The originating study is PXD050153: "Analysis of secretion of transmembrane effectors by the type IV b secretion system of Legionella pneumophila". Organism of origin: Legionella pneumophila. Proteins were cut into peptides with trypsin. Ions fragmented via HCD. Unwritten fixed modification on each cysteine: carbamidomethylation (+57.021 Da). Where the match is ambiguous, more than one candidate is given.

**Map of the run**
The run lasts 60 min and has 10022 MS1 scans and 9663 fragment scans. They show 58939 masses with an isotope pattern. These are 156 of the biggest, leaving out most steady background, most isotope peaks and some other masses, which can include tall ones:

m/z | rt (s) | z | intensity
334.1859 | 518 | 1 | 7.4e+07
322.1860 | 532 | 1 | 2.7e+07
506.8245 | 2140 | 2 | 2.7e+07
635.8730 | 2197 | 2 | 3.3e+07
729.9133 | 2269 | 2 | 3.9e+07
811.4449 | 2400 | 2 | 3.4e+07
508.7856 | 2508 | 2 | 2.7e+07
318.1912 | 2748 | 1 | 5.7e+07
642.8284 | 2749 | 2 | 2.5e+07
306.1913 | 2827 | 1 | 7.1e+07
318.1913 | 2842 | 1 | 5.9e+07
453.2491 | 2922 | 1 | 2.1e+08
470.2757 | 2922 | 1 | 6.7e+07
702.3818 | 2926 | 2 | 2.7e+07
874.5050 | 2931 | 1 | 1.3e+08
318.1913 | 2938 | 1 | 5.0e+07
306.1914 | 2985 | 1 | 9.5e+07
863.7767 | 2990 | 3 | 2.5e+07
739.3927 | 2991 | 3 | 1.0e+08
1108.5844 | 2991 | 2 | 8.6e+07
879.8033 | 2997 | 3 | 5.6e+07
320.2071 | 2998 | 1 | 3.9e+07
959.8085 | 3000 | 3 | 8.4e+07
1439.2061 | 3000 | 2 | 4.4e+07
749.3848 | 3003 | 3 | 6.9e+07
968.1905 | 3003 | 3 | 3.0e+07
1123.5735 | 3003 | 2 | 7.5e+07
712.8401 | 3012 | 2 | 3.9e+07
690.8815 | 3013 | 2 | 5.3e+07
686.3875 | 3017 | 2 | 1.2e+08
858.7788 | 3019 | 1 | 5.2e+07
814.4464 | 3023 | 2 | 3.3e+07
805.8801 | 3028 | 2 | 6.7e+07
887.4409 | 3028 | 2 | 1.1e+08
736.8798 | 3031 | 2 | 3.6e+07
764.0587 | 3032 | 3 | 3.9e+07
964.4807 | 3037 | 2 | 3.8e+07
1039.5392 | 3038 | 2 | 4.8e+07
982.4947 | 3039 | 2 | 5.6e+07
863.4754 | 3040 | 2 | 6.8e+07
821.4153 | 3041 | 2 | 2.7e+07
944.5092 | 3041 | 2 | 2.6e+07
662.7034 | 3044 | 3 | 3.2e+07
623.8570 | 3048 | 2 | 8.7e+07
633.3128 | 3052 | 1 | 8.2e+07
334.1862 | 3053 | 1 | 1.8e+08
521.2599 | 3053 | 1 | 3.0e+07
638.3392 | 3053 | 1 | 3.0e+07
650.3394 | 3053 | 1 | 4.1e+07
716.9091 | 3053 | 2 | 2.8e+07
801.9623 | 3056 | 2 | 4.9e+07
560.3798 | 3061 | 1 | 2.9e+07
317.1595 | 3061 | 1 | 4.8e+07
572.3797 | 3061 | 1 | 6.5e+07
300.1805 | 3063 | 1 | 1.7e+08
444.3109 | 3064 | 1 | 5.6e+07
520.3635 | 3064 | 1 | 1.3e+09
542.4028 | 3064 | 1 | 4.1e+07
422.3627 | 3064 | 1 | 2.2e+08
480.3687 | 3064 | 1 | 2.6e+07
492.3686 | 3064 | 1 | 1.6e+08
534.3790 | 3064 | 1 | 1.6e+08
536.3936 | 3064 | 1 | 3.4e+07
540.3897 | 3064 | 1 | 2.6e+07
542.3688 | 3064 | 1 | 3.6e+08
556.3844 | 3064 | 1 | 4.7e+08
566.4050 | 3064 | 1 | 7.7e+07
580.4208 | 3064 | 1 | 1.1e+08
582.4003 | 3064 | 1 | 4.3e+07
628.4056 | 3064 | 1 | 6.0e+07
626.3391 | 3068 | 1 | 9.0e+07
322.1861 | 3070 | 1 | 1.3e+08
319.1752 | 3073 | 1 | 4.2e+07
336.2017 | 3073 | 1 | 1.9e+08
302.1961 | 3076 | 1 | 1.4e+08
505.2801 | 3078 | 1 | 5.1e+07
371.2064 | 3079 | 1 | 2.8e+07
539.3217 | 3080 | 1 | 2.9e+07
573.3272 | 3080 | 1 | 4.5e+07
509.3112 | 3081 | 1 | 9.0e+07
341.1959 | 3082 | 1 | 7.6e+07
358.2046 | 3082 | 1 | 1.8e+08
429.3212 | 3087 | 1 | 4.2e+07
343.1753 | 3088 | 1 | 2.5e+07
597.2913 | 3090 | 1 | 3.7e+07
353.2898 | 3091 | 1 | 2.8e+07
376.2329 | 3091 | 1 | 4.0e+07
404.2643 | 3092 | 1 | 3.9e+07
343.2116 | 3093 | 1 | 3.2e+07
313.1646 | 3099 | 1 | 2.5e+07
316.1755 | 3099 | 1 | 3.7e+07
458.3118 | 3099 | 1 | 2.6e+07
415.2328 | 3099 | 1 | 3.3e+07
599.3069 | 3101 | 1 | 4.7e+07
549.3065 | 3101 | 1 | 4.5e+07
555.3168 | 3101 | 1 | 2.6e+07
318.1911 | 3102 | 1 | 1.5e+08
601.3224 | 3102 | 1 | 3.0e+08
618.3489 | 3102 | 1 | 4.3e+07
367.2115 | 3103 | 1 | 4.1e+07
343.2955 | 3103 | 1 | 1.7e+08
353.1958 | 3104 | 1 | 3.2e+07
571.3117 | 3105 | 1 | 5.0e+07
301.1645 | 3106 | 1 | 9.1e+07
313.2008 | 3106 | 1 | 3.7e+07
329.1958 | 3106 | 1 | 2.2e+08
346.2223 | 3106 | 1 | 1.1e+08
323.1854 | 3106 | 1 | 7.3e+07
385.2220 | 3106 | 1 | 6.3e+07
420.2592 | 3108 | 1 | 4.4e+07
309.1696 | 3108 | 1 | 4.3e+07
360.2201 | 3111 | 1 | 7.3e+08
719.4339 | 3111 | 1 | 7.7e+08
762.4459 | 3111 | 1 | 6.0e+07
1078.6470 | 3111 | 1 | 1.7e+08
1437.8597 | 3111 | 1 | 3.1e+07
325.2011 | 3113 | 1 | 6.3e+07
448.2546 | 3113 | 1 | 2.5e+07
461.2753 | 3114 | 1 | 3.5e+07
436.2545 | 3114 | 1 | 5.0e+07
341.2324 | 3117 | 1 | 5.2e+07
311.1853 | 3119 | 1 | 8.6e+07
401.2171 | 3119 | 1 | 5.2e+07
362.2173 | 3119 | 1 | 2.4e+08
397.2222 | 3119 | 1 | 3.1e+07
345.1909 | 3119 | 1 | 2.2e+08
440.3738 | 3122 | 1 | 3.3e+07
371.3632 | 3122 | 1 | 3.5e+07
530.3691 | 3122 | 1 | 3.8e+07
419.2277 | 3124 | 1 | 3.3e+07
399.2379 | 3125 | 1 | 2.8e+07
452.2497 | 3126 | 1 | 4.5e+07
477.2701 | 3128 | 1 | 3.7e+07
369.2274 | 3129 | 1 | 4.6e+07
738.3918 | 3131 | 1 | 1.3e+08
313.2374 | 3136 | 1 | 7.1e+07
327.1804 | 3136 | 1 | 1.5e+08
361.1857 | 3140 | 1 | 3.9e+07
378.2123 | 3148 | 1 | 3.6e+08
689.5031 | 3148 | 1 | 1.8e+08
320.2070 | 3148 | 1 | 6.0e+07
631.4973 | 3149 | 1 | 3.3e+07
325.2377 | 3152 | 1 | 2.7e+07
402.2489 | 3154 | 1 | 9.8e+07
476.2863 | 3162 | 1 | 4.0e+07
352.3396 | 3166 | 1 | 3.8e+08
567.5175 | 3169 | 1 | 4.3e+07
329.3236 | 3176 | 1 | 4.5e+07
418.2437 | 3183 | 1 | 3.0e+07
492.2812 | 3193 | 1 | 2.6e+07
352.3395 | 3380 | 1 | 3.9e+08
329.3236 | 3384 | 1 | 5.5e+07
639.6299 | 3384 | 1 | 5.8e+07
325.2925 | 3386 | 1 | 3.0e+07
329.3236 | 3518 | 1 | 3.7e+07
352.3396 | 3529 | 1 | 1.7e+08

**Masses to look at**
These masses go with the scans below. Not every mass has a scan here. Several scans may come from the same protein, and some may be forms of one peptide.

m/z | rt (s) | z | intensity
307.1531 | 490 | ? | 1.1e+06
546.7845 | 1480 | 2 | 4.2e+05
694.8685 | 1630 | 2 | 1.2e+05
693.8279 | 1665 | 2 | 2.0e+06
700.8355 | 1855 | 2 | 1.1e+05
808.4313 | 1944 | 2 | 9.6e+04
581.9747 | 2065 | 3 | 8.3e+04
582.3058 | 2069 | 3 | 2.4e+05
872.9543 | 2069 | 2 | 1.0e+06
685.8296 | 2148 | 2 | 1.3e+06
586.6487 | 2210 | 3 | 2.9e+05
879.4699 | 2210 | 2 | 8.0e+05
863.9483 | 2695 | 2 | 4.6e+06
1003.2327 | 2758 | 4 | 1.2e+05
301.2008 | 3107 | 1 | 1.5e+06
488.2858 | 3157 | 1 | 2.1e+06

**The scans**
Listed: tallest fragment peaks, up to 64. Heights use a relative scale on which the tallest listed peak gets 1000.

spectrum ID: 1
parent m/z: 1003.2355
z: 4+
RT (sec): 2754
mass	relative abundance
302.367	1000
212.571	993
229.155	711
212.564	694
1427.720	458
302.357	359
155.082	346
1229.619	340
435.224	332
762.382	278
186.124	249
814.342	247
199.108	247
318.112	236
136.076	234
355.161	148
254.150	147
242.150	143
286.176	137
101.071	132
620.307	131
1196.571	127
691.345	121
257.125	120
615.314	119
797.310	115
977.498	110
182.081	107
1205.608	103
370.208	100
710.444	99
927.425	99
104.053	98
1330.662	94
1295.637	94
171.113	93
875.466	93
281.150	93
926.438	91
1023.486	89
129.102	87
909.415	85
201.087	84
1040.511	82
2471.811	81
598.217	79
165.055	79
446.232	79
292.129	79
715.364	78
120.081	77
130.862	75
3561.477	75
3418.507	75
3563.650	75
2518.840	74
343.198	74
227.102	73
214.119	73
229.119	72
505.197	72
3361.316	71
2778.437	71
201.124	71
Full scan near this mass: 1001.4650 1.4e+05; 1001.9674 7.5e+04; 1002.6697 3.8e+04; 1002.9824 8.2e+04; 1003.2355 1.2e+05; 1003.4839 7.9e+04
Peaks accounted for: 101.071 (a1) | 104.053 (imm. M) | 129.102 (y1-H2O) | 343.198 (y3-H2O) | 355.161 (b3) | 370.208 (IQQ internal) | 598.217 (b5-NH3) | 615.314 (y11 2+) | 620.307 (y5) | 691.345 (y6) | 762.382 (y7) | 797.310 (b7-NH3) | 814.342 (b7) | 875.466 (y8) | 909.415 (b8-H2O) | 927.425 (b8) | 1023.486 (b9-NH3) | 1040.511 (b9) | 1229.619 (y11) | 1330.662 (y12) | 1427.720 (y13)
Match: QPEMQ[+0.9840]QALIQQLQNSQGQSNQAEPTPEQIAAMQVDK with an M+2 precursor (confidence 80%); QPEMQQ[+0.9840]ALIQQLQNSQGQSNQAEPTPEQIAAMQVDK with an M+2 precursor (confidence 5%)
Source protein: DUF945 domain-containing protein (JBJ86_08235, A0AAN5T1A0)

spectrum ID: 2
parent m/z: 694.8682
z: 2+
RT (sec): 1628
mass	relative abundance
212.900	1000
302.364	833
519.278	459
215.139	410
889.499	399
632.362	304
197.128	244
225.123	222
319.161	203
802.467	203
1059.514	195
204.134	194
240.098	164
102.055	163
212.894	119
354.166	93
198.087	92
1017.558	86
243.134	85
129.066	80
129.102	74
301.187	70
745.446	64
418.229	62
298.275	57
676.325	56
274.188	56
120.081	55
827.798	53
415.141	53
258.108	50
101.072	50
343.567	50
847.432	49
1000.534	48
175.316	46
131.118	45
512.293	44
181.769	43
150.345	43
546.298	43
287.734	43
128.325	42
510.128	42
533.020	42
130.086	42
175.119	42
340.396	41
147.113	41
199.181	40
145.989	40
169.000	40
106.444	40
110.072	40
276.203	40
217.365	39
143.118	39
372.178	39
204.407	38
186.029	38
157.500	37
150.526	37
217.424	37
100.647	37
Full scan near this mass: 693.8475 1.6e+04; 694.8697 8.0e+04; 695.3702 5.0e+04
Peaks accounted for: 101.072 (imm. Q) | 102.055 (a1) | 129.102 (y1-H2O) | 130.086 (y1-NH3) | 147.113 (y1) | 204.134 (y2) | 215.139 (a2) | 225.123 (b2-H2O) | 240.098 (EQ-H2O internal) | 243.134 (b2) | 258.108 (EQ internal) | 319.161 (y3) | 354.166 (b3-H2O) | 372.178 (b3) | 418.229 (y4) | 519.278 (y5) | 632.362 (y6) | 745.446 (y7) | 802.467 (y8) | 889.499 (y9) | 1000.534 (y10-NH3) | 1017.558 (y10)
Match: ELEQSGLITVDGK (confidence 99%)
Source protein: DUF945 domain-containing protein (JBJ86_08235, A0AAN5T1A0)

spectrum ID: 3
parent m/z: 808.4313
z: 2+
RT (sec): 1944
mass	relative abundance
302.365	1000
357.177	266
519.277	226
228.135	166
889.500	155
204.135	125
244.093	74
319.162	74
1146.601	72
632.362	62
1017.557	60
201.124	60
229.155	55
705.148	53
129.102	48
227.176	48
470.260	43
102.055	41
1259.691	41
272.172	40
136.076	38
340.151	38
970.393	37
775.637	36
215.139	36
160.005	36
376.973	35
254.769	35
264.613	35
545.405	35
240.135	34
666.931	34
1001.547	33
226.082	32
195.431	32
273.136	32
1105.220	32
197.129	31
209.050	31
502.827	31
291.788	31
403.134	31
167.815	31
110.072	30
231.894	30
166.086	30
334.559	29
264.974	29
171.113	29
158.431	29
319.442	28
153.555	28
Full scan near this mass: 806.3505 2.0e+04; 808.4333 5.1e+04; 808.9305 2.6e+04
Relative to scan 2, the neutral mass is about 227.13 Da heavier. Recurring here: scan 2's y2, y3, y5, y6, y9 and y10. Moved by the same mass: scan 2's b2 to 470.260 (b4 here).
Peaks accounted for: 102.055 (imm. E) | 129.102 (y1-H2O) | 204.135 (y2) | 228.135 (b2) | 319.162 (y3) | 340.151 (b3-NH3) | 357.177 (b3) | 470.260 (b4) | 519.277 (y5) | 632.362 (y6) | 889.500 (y9) | 1017.557 (y10) | 1146.601 (y11) | 1259.691 (y12)
Match: INELEQSGLITVDGK (confidence 99%)
Source protein: DUF945 domain-containing protein (JBJ86_08235, A0AAN5T1A0)

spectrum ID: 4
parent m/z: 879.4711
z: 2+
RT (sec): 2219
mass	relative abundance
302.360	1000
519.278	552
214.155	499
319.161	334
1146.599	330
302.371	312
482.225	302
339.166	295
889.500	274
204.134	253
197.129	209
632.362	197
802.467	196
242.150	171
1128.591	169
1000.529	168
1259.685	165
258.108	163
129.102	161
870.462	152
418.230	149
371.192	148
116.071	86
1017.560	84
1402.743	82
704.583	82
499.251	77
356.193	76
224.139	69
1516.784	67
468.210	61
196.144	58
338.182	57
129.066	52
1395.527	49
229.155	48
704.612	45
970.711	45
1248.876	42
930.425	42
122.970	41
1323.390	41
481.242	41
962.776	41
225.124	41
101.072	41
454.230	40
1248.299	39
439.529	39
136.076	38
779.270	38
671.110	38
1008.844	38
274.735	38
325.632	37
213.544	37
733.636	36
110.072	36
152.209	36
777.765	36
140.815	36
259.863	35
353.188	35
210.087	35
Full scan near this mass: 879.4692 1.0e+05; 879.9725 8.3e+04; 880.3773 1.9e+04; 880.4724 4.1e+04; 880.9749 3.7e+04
Relative to scan 3, this peptide measures about 142.08 Da heavier. The peaks in common include that scan's y2, y3, y5, y6, y9, y10, y11 and y12. Moved by the same mass: scan 3's b3 to 499.251 (b4 here).
Peaks accounted for: 101.072 (a1) | 129.102 (y1-H2O) | 204.134 (y2) | 214.155 (a2) | 224.139 (b2-H2O) | 225.124 (b2-NH3) | 242.150 (b2) | 258.108 (NE[+14.0157] internal) | 319.161 (y3) | 338.182 (b3-H2O) | 339.166 (b3-NH3) | 356.193 (b3) | 371.192 (INE[+14.0157] internal) | 418.230 (y4) | 481.242 (b4-H2O) | 482.225 (b4-NH3) | 499.251 (b4) | 519.278 (y5) | 632.362 (y6) | 802.467 (y8) | 870.462 (prec-H2O 2+) | 889.500 (y9) | 1000.529 (y10-NH3) | 1017.560 (y10) | 1128.591 (y11-H2O) | 1146.599 (y11) | 1259.685 (y12) | 1402.743 (y13) | 1516.784 (y14)
Match: QINE[+14.0157]LEQSGLITVDGK (confidence 90%)
Source protein: DUF945 domain-containing protein (JBJ86_08235, A0AAN5T1A0)

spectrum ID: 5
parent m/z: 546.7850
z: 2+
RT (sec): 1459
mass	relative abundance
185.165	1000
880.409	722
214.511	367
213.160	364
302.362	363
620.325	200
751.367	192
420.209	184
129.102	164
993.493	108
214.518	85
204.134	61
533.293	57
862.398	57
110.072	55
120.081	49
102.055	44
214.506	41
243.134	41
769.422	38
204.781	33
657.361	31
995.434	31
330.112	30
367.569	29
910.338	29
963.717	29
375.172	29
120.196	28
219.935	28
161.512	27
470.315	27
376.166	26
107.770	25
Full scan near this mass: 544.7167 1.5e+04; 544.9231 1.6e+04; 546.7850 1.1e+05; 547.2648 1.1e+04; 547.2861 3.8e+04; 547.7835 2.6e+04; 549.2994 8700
Peaks accounted for: 102.055 (imm. E) | 129.102 (y1-H2O) | 185.165 (a2) | 204.134 (y2) | 213.160 (b2) | 243.134 (IE internal) | 420.209 (y4) | 533.293 (y5) | 620.325 (y6) | 751.367 (y7) | 862.398 (y8-H2O) | 880.409 (y8) | 993.493 (y9)
Match: VIEMSLSEGK (confidence 99%)
Source protein: DUF945 domain-containing protein (JBJ86_08235, A0AAN5T1A0)

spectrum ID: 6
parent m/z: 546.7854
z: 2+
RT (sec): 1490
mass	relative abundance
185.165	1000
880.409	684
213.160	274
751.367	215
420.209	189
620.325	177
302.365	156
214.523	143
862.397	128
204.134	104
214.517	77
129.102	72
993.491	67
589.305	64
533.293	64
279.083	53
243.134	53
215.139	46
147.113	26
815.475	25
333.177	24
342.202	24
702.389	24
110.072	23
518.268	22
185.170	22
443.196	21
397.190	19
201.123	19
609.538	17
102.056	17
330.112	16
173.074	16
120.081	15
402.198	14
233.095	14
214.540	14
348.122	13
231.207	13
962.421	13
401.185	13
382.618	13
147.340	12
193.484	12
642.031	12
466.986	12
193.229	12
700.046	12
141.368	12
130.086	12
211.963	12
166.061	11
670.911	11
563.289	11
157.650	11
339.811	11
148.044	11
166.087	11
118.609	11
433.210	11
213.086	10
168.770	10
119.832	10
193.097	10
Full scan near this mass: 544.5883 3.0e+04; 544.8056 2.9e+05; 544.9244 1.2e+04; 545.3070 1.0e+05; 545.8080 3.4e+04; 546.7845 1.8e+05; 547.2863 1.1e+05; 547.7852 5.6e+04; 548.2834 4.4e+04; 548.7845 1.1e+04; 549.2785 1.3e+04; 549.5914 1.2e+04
The same precursor as scan 5. Shared peaks include scan 5's b2, y2, y4, y5, y6, y7, y8 and y9.
Peaks accounted for: 102.056 (imm. E) | 129.102 (y1-H2O) | 130.086 (y1-NH3) | 147.113 (y1) | 185.165 (a2) | 201.123 (SL internal) | 204.134 (y2) | 213.160 (b2) | 215.139 (IE-CO internal) | 243.134 (IE internal) | 330.112 (EMS-H2O internal) | 333.177 (y3) | 342.202 (b3) | 348.122 (EMS internal) | 402.198 (y4-H2O) | 420.209 (y4) | 533.293 (y5) | 620.325 (y6) | 751.367 (y7) | 862.397 (y8-H2O) | 880.409 (y8) | 993.491 (y9)
Match: VIEMSLSEGK (confidence 99%)
Source protein: DUF945 domain-containing protein (JBJ86_08235, A0AAN5T1A0)

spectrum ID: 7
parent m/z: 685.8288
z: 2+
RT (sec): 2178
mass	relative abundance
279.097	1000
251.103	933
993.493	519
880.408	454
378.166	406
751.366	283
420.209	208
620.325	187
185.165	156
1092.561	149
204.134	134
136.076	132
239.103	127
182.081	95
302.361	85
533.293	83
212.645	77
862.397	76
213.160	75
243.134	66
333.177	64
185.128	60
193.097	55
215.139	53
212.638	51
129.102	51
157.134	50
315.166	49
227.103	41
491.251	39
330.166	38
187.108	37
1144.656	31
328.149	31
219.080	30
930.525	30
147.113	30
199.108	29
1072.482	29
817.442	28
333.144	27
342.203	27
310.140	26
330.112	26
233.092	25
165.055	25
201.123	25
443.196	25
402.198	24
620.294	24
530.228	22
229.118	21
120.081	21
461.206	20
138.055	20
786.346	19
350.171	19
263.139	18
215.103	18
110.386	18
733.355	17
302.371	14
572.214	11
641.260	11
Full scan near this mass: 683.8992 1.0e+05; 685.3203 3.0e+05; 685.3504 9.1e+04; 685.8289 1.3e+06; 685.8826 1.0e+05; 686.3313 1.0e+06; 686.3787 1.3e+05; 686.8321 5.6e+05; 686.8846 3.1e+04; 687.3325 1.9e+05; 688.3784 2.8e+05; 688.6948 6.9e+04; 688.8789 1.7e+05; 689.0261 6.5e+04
Against scan 6, this peptide measures about 278.09 Da heavier. Shared peaks include scan 6's y2, y3, y4, y5, y6, y7, y8 and y9. Shifted by that mass: scan 6's b2 to 491.251 (b4 here), b3 to 620.294 (b5 here).
Peaks accounted for: 129.102 (y1-H2O) | 136.076 (imm. Y) | 147.113 (y1) | 185.165 (VI-CO internal) | 187.108 (y2-NH3) | 201.123 (SL internal) | 204.134 (y2) | 213.160 (VI internal) | 215.139 (IE-CO internal) | 219.080 (MS internal) | 243.134 (IE internal) | 251.103 (a2) | 263.139 (YV internal) | 279.097 (b2) | 315.166 (y3-H2O) | 330.166 (LSE internal) | 333.177 (y3) | 342.203 (VIE internal) | 350.171 (a3) | 378.166 (b3) | 402.198 (y4-H2O) | 420.209 (y4) | 461.206 (IEMS internal) | 491.251 (b4) | 533.293 (y5) | 620.294 (b5) | 620.325 (y6) | 733.355 (y7-H2O) | 751.366 (y7) | 862.397 (y8-H2O) | 880.408 (y8) | 993.493 (y9) | 1092.561 (y10)
Match: DYVIEMSLSEGK (confidence 99%)
Source protein: DUF945 domain-containing protein (JBJ86_08235, A0AAN5T1A0)

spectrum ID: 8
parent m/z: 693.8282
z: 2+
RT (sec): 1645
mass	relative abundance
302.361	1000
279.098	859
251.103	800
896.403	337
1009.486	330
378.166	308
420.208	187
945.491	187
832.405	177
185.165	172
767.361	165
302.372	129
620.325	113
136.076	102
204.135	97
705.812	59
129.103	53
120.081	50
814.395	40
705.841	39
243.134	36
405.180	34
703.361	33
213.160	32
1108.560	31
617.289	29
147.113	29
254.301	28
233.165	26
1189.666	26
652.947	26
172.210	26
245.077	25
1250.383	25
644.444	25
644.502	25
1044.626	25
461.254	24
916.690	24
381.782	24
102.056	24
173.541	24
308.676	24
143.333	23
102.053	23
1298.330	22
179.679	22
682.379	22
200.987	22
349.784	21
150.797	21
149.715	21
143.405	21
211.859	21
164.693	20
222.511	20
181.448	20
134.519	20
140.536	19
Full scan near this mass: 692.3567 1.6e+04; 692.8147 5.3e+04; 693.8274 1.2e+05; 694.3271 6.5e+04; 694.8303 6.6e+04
Relative to scan 7, the neutral mass is about 16.00 Da heavier. The peaks in common include that scan's b2, b3, y1, y2, y4 and y6. Shifted by that mass: scan 7's y7 to 767.361, y8 to 896.403, y9 to 1009.486, y10 to 1108.560.
Peaks accounted for: 102.056 (imm. E) | 129.103 (y1-H2O) | 136.076 (imm. Y) | 147.113 (y1) | 185.165 (VI-CO internal) | 204.135 (y2) | 213.160 (VI internal) | 243.134 (IE internal) | 251.103 (a2) | 279.098 (b2) | 378.166 (b3) | 420.208 (y4) | 620.325 (y6) | 703.361 (y7-CH4SO) | 767.361 (y7) | 832.405 (y8-CH4SO) | 896.403 (y8) | 945.491 (y9-CH4SO) | 1009.486 (y9) | 1108.560 (y10)
Match: DYVIEM[+15.9949]SLSEGK (confidence 99%)
Source protein: DUF945 domain-containing protein (JBJ86_08235, A0AAN5T1A0)

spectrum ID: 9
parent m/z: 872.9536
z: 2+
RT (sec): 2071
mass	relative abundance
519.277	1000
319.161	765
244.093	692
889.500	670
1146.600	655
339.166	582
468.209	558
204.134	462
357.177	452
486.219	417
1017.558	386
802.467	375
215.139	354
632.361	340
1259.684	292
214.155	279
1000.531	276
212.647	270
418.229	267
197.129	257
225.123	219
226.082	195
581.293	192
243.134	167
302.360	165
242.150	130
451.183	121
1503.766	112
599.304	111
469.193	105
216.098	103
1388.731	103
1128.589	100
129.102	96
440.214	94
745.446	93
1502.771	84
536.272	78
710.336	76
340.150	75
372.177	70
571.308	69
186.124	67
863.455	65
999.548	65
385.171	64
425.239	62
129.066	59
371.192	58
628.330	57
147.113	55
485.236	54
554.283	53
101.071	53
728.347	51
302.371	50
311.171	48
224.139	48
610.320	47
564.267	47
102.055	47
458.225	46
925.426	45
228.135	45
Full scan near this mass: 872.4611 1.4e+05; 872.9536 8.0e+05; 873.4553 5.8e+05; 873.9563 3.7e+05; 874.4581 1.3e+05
Against scan 4, the neutral mass is about 13.03 Da lighter. Shared peaks include that scan's y4, y5, y6, y8, y9, y10, y11 and y12. Moved by the same mass: that scan's b4 to 486.219.
Peaks accounted for: 101.071 (imm. Q) | 102.055 (a1) | 129.102 (y1-H2O) | 147.113 (y1) | 186.124 (y2-H2O) | 204.134 (y2) | 215.139 (a2) | 216.098 (QS internal) | 225.123 (b2-H2O) | 226.082 (NE-H2O internal) | 228.135 (IN internal) | 243.134 (b2) | 244.093 (NE internal) | 319.161 (y3) | 339.166 (b3-H2O) | 340.150 (b3-NH3) | 357.177 (b3) | 371.192 (LEQ internal) | 372.177 (ELE internal) | 418.229 (y4) | 458.225 (a4) | 468.209 (b4-H2O) | 469.193 (b4-NH3) | 486.219 (b4) | 519.277 (y5) | 571.308 (a5) | 581.293 (b5-H2O) | 599.304 (b5) | 632.361 (y6) | 710.336 (b6-H2O) | 728.347 (b6) | 745.446 (y7) | 802.467 (y8) | 889.500 (y9) | 925.426 (b8-H2O) | 999.548 (y10-H2O) | 1000.531 (y10-NH3) | 1017.558 (y10) | 1128.589 (y11-H2O) | 1146.600 (y11) | 1259.684 (y12) | 1388.731 (y13) | 1502.771 (y14) | 1503.766 (y14 isotope)
Match: Q[+0.9840]INELEQSGLITVDGK (confidence 95%)
Source protein: DUF945 domain-containing protein (JBJ86_08235, A0AAN5T1A0)

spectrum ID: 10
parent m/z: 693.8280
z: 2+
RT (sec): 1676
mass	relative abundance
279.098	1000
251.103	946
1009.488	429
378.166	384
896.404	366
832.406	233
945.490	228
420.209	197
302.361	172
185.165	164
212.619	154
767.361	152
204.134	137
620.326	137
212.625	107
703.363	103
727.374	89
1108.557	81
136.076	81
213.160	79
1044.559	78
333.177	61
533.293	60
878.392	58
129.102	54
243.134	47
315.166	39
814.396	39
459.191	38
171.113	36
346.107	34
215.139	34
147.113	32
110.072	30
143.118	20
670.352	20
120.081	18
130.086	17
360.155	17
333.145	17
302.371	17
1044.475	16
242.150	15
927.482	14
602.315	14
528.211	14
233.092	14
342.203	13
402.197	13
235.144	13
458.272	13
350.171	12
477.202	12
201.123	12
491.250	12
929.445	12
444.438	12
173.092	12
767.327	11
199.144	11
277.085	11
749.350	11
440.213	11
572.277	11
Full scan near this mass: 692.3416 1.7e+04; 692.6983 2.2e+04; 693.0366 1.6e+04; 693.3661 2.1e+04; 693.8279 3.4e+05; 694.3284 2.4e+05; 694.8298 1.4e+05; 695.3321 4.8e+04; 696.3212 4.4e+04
Same precursor as scan 8. Recurring here: that scan's y1, y2, y4, y6, y7, y8, y9 and y10.
Peaks accounted for: 129.102 (y1-H2O) | 130.086 (y1-NH3) | 136.076 (imm. Y) | 147.113 (y1) | 185.165 (VI-CO internal) | 201.123 (SL internal) | 204.134 (y2) | 213.160 (VI internal) | 215.139 (IE-CO internal) | 243.134 (IE internal) | 251.103 (a2) | 277.085 (EM[+15.9949] internal) | 279.098 (b2) | 315.166 (y3-H2O) | 333.177 (y3) | 342.203 (VIE internal) | 350.171 (a3) | 360.155 (b3-H2O) | 378.166 (b3) | 402.197 (y4-H2O) | 420.209 (y4) | 477.202 (IEM[+15.9949]S internal) | 491.250 (b4) | 533.293 (y5) | 602.315 (y6-H2O) | 620.326 (y6) | 703.363 (y7-CH4SO) | 749.350 (y7-H2O) | 767.327 (b6) | 767.361 (y7) | 832.406 (y8-CH4SO) | 878.392 (y8-H2O) | 896.404 (y8) | 945.490 (y9-CH4SO) | 1009.488 (y9) | 1044.559 (y10-CH4SO) | 1108.557 (y10)
Match: DYVIEM[+15.9949]SLSEGK (confidence 99%)
Source protein: DUF945 domain-containing protein (JBJ86_08235, A0AAN5T1A0)

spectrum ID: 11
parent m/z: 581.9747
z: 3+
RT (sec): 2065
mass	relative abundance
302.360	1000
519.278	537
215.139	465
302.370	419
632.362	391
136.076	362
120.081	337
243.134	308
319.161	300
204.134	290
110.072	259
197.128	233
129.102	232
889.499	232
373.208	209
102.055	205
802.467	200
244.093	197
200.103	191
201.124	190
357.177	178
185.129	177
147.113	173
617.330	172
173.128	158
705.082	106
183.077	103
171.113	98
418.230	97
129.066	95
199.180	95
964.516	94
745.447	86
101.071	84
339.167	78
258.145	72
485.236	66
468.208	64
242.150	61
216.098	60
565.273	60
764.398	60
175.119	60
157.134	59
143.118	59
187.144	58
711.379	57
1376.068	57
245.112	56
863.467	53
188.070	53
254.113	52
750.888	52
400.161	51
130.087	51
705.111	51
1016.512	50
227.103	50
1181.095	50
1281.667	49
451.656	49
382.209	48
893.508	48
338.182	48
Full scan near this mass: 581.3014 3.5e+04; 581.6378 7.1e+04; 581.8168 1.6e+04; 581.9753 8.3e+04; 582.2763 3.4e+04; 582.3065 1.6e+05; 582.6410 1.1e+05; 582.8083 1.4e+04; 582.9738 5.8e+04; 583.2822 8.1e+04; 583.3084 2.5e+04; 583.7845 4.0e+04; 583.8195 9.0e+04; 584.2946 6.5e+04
Relative to scan 9, this peptide measures about 0.99 Da lighter. The peaks in common include scan 9's y2, y3, y4, y5, y6, y7, y8 and y9. Moved by the same mass: that scan's b2 to 242.150, b4 to 485.236.
Peaks accounted for: 101.071 (a1) | 102.055 (imm. E) | 129.102 (y1-H2O) | 130.087 (y1-NH3) | 147.113 (y1) | 204.134 (y2) | 242.150 (b2) | 258.145 (SGL internal) | 319.161 (y3) | 338.182 (b3-H2O) | 339.167 (b3-NH3) | 357.177 (INE internal) | 418.230 (y4) | 468.208 (b4-NH3) | 485.236 (b4) | 519.278 (y5) | 632.362 (y6) | 745.447 (y7) | 802.467 (y8) | 889.499 (y9)
Match: QINELEQSGLITVDGK (confidence 99%)
Source protein: DUF945 domain-containing protein (JBJ86_08235, A0AAN5T1A0)

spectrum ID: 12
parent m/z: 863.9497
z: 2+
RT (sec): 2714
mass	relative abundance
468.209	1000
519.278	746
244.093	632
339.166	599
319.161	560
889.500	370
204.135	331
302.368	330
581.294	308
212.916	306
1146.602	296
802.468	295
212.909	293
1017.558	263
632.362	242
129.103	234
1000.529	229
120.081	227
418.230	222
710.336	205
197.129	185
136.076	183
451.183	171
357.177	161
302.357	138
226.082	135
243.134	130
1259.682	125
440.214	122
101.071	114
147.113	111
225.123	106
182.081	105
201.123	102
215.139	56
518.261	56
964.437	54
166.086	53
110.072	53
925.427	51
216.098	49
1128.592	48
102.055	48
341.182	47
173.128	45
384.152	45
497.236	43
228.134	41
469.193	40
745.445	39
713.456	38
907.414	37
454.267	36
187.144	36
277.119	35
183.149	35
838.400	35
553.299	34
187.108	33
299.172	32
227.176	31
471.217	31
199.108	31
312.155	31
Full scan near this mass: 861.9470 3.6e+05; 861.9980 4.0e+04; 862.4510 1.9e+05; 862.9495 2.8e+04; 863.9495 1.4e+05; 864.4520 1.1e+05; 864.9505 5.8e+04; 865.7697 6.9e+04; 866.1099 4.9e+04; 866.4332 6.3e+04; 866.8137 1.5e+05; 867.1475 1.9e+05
Against scan 11, this peptide measures about 17.02 Da lighter. Shared peaks include that scan's y2, y3, y4, y5, y6, y7, y8 and y9. Moved by the same mass: that scan's b4 to 468.209.
Peaks accounted for: 101.071 (imm. Q) | 102.055 (imm. E) | 129.103 (y1-H2O) | 147.113 (y1) | 173.128 (TV-CO internal) | 187.108 (y2-NH3) | 187.144 (IT-CO internal) | 197.129 (a2) | 201.123 (TV internal) | 204.135 (y2) | 215.139 (IT internal) | 216.098 (QS internal) | 225.123 (b2) | 226.082 (NE-H2O internal) | 227.176 (LI internal) | 228.134 (IN internal) | 243.134 (EL internal) | 244.093 (NE internal) | 319.161 (y3) | 339.166 (b3) | 357.177 (INE internal) | 418.230 (y4) | 440.214 (a4) | 451.183 (b4-NH3) | 468.209 (b4) | 519.278 (y5) | 553.299 (a5) | 581.294 (b5) | 632.362 (y6) | 710.336 (b6) | 745.445 (y7) | 802.468 (y8) | 838.400 (b7) | 889.500 (y9) | 907.414 (b8-H2O) | 925.427 (b8) | 964.437 (b9-H2O) | 1000.529 (y10-NH3) | 1017.558 (y10) | 1128.592 (y11-H2O) | 1146.602 (y11) | 1259.682 (y12)
Match: [-17.0265]-QINELEQSGLITVDGK (confidence 99%)
Source protein: DUF945 domain-containing protein (JBJ86_08235, A0AAN5T1A0)

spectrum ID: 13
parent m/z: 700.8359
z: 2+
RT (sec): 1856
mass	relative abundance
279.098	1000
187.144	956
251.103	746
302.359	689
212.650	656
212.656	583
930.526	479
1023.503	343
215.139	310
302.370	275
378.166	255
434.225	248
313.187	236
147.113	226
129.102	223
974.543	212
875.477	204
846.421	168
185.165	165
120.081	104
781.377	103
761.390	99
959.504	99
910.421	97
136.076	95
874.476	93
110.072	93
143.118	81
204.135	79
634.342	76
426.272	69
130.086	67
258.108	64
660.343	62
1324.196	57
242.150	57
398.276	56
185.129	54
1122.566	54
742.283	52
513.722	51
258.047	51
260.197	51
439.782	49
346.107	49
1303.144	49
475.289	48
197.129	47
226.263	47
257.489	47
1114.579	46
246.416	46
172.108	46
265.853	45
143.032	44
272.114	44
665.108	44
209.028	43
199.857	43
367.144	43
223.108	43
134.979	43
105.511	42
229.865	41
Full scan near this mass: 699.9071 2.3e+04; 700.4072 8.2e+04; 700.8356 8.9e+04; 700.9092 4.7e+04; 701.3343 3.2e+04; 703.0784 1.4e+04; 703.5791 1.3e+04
Compared with scan 8, the neutral mass is about 14.02 Da heavier. The peaks in common include that scan's b2, b3, y1 and y2. Shifted by that mass: scan 8's y4 to 434.225, y6 to 634.342, y7 to 781.377, y8 to 910.421, y9 to 1023.503.
Peaks accounted for: 129.102 (y1-H2O) | 130.086 (y1-NH3) | 136.076 (imm. Y) | 147.113 (y1) | 204.135 (y2) | 251.103 (a2) | 279.098 (b2) | 378.166 (b3) | 434.225 (y4) | 634.342 (y6) | 781.377 (y7) | 846.421 (y8-CH4SO) | 910.421 (y8) | 959.504 (y9-CH4SO) | 1023.503 (y9) | 1122.566 (y10)
Match: DYVIEM[+15.9949]SLSE[+14.0157]GK (confidence 90%)
Source protein: DUF945 domain-containing protein (JBJ86_08235, A0AAN5T1A0)

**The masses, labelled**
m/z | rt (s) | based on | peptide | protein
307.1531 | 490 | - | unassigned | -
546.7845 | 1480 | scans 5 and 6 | VIEMSLSEGK | DUF945 domain-containing protein (A0AAN5T1A0)
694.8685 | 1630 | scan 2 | ELEQSGLITVDGK | DUF945 domain-containing protein (A0AAN5T1A0)
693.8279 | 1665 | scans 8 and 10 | DYVIEM[+15.9949]SLSEGK | DUF945 domain-containing protein (A0AAN5T1A0)
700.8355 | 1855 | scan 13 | DYVIEM[+15.9949]SLSE[+14.0157]GK | DUF945 domain-containing protein (A0AAN5T1A0)
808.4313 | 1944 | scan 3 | INELEQSGLITVDGK | DUF945 domain-containing protein (A0AAN5T1A0)
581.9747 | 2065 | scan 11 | QINELEQSGLITVDGK | DUF945 domain-containing protein (A0AAN5T1A0)
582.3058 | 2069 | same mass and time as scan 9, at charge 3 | Q[+0.9840]INELEQSGLITVDGK | DUF945 domain-containing protein (A0AAN5T1A0)
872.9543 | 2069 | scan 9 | Q[+0.9840]INELEQSGLITVDGK | DUF945 domain-containing protein (A0AAN5T1A0)
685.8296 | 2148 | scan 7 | DYVIEMSLSEGK | DUF945 domain-containing protein (A0AAN5T1A0)
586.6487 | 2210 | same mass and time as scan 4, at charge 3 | QINE[+14.0157]LEQSGLITVDGK | DUF945 domain-containing protein (A0AAN5T1A0)
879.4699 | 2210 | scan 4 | QINE[+14.0157]LEQSGLITVDGK | DUF945 domain-containing protein (A0AAN5T1A0)
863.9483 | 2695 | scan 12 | [-17.0265]-QINELEQSGLITVDGK | DUF945 domain-containing protein (A0AAN5T1A0)
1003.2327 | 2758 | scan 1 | QPEMQ[+0.9840]QALIQQLQNSQGQSNQAEPTPEQIAAMQVDK with an M+2 precursor (uncertain) | DUF945 domain-containing protein (A0AAN5T1A0)
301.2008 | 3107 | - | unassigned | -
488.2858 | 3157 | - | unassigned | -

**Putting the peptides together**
- Scans 1, 2, 3, 4, 5, 6, 7, 8, 9, 10, 11, 12 and 13: 6 peptides of DUF945 domain-containing protein (JBJ86_08235, A0AAN5T1A0). These scans cover residues 415-478 of its 494 residues.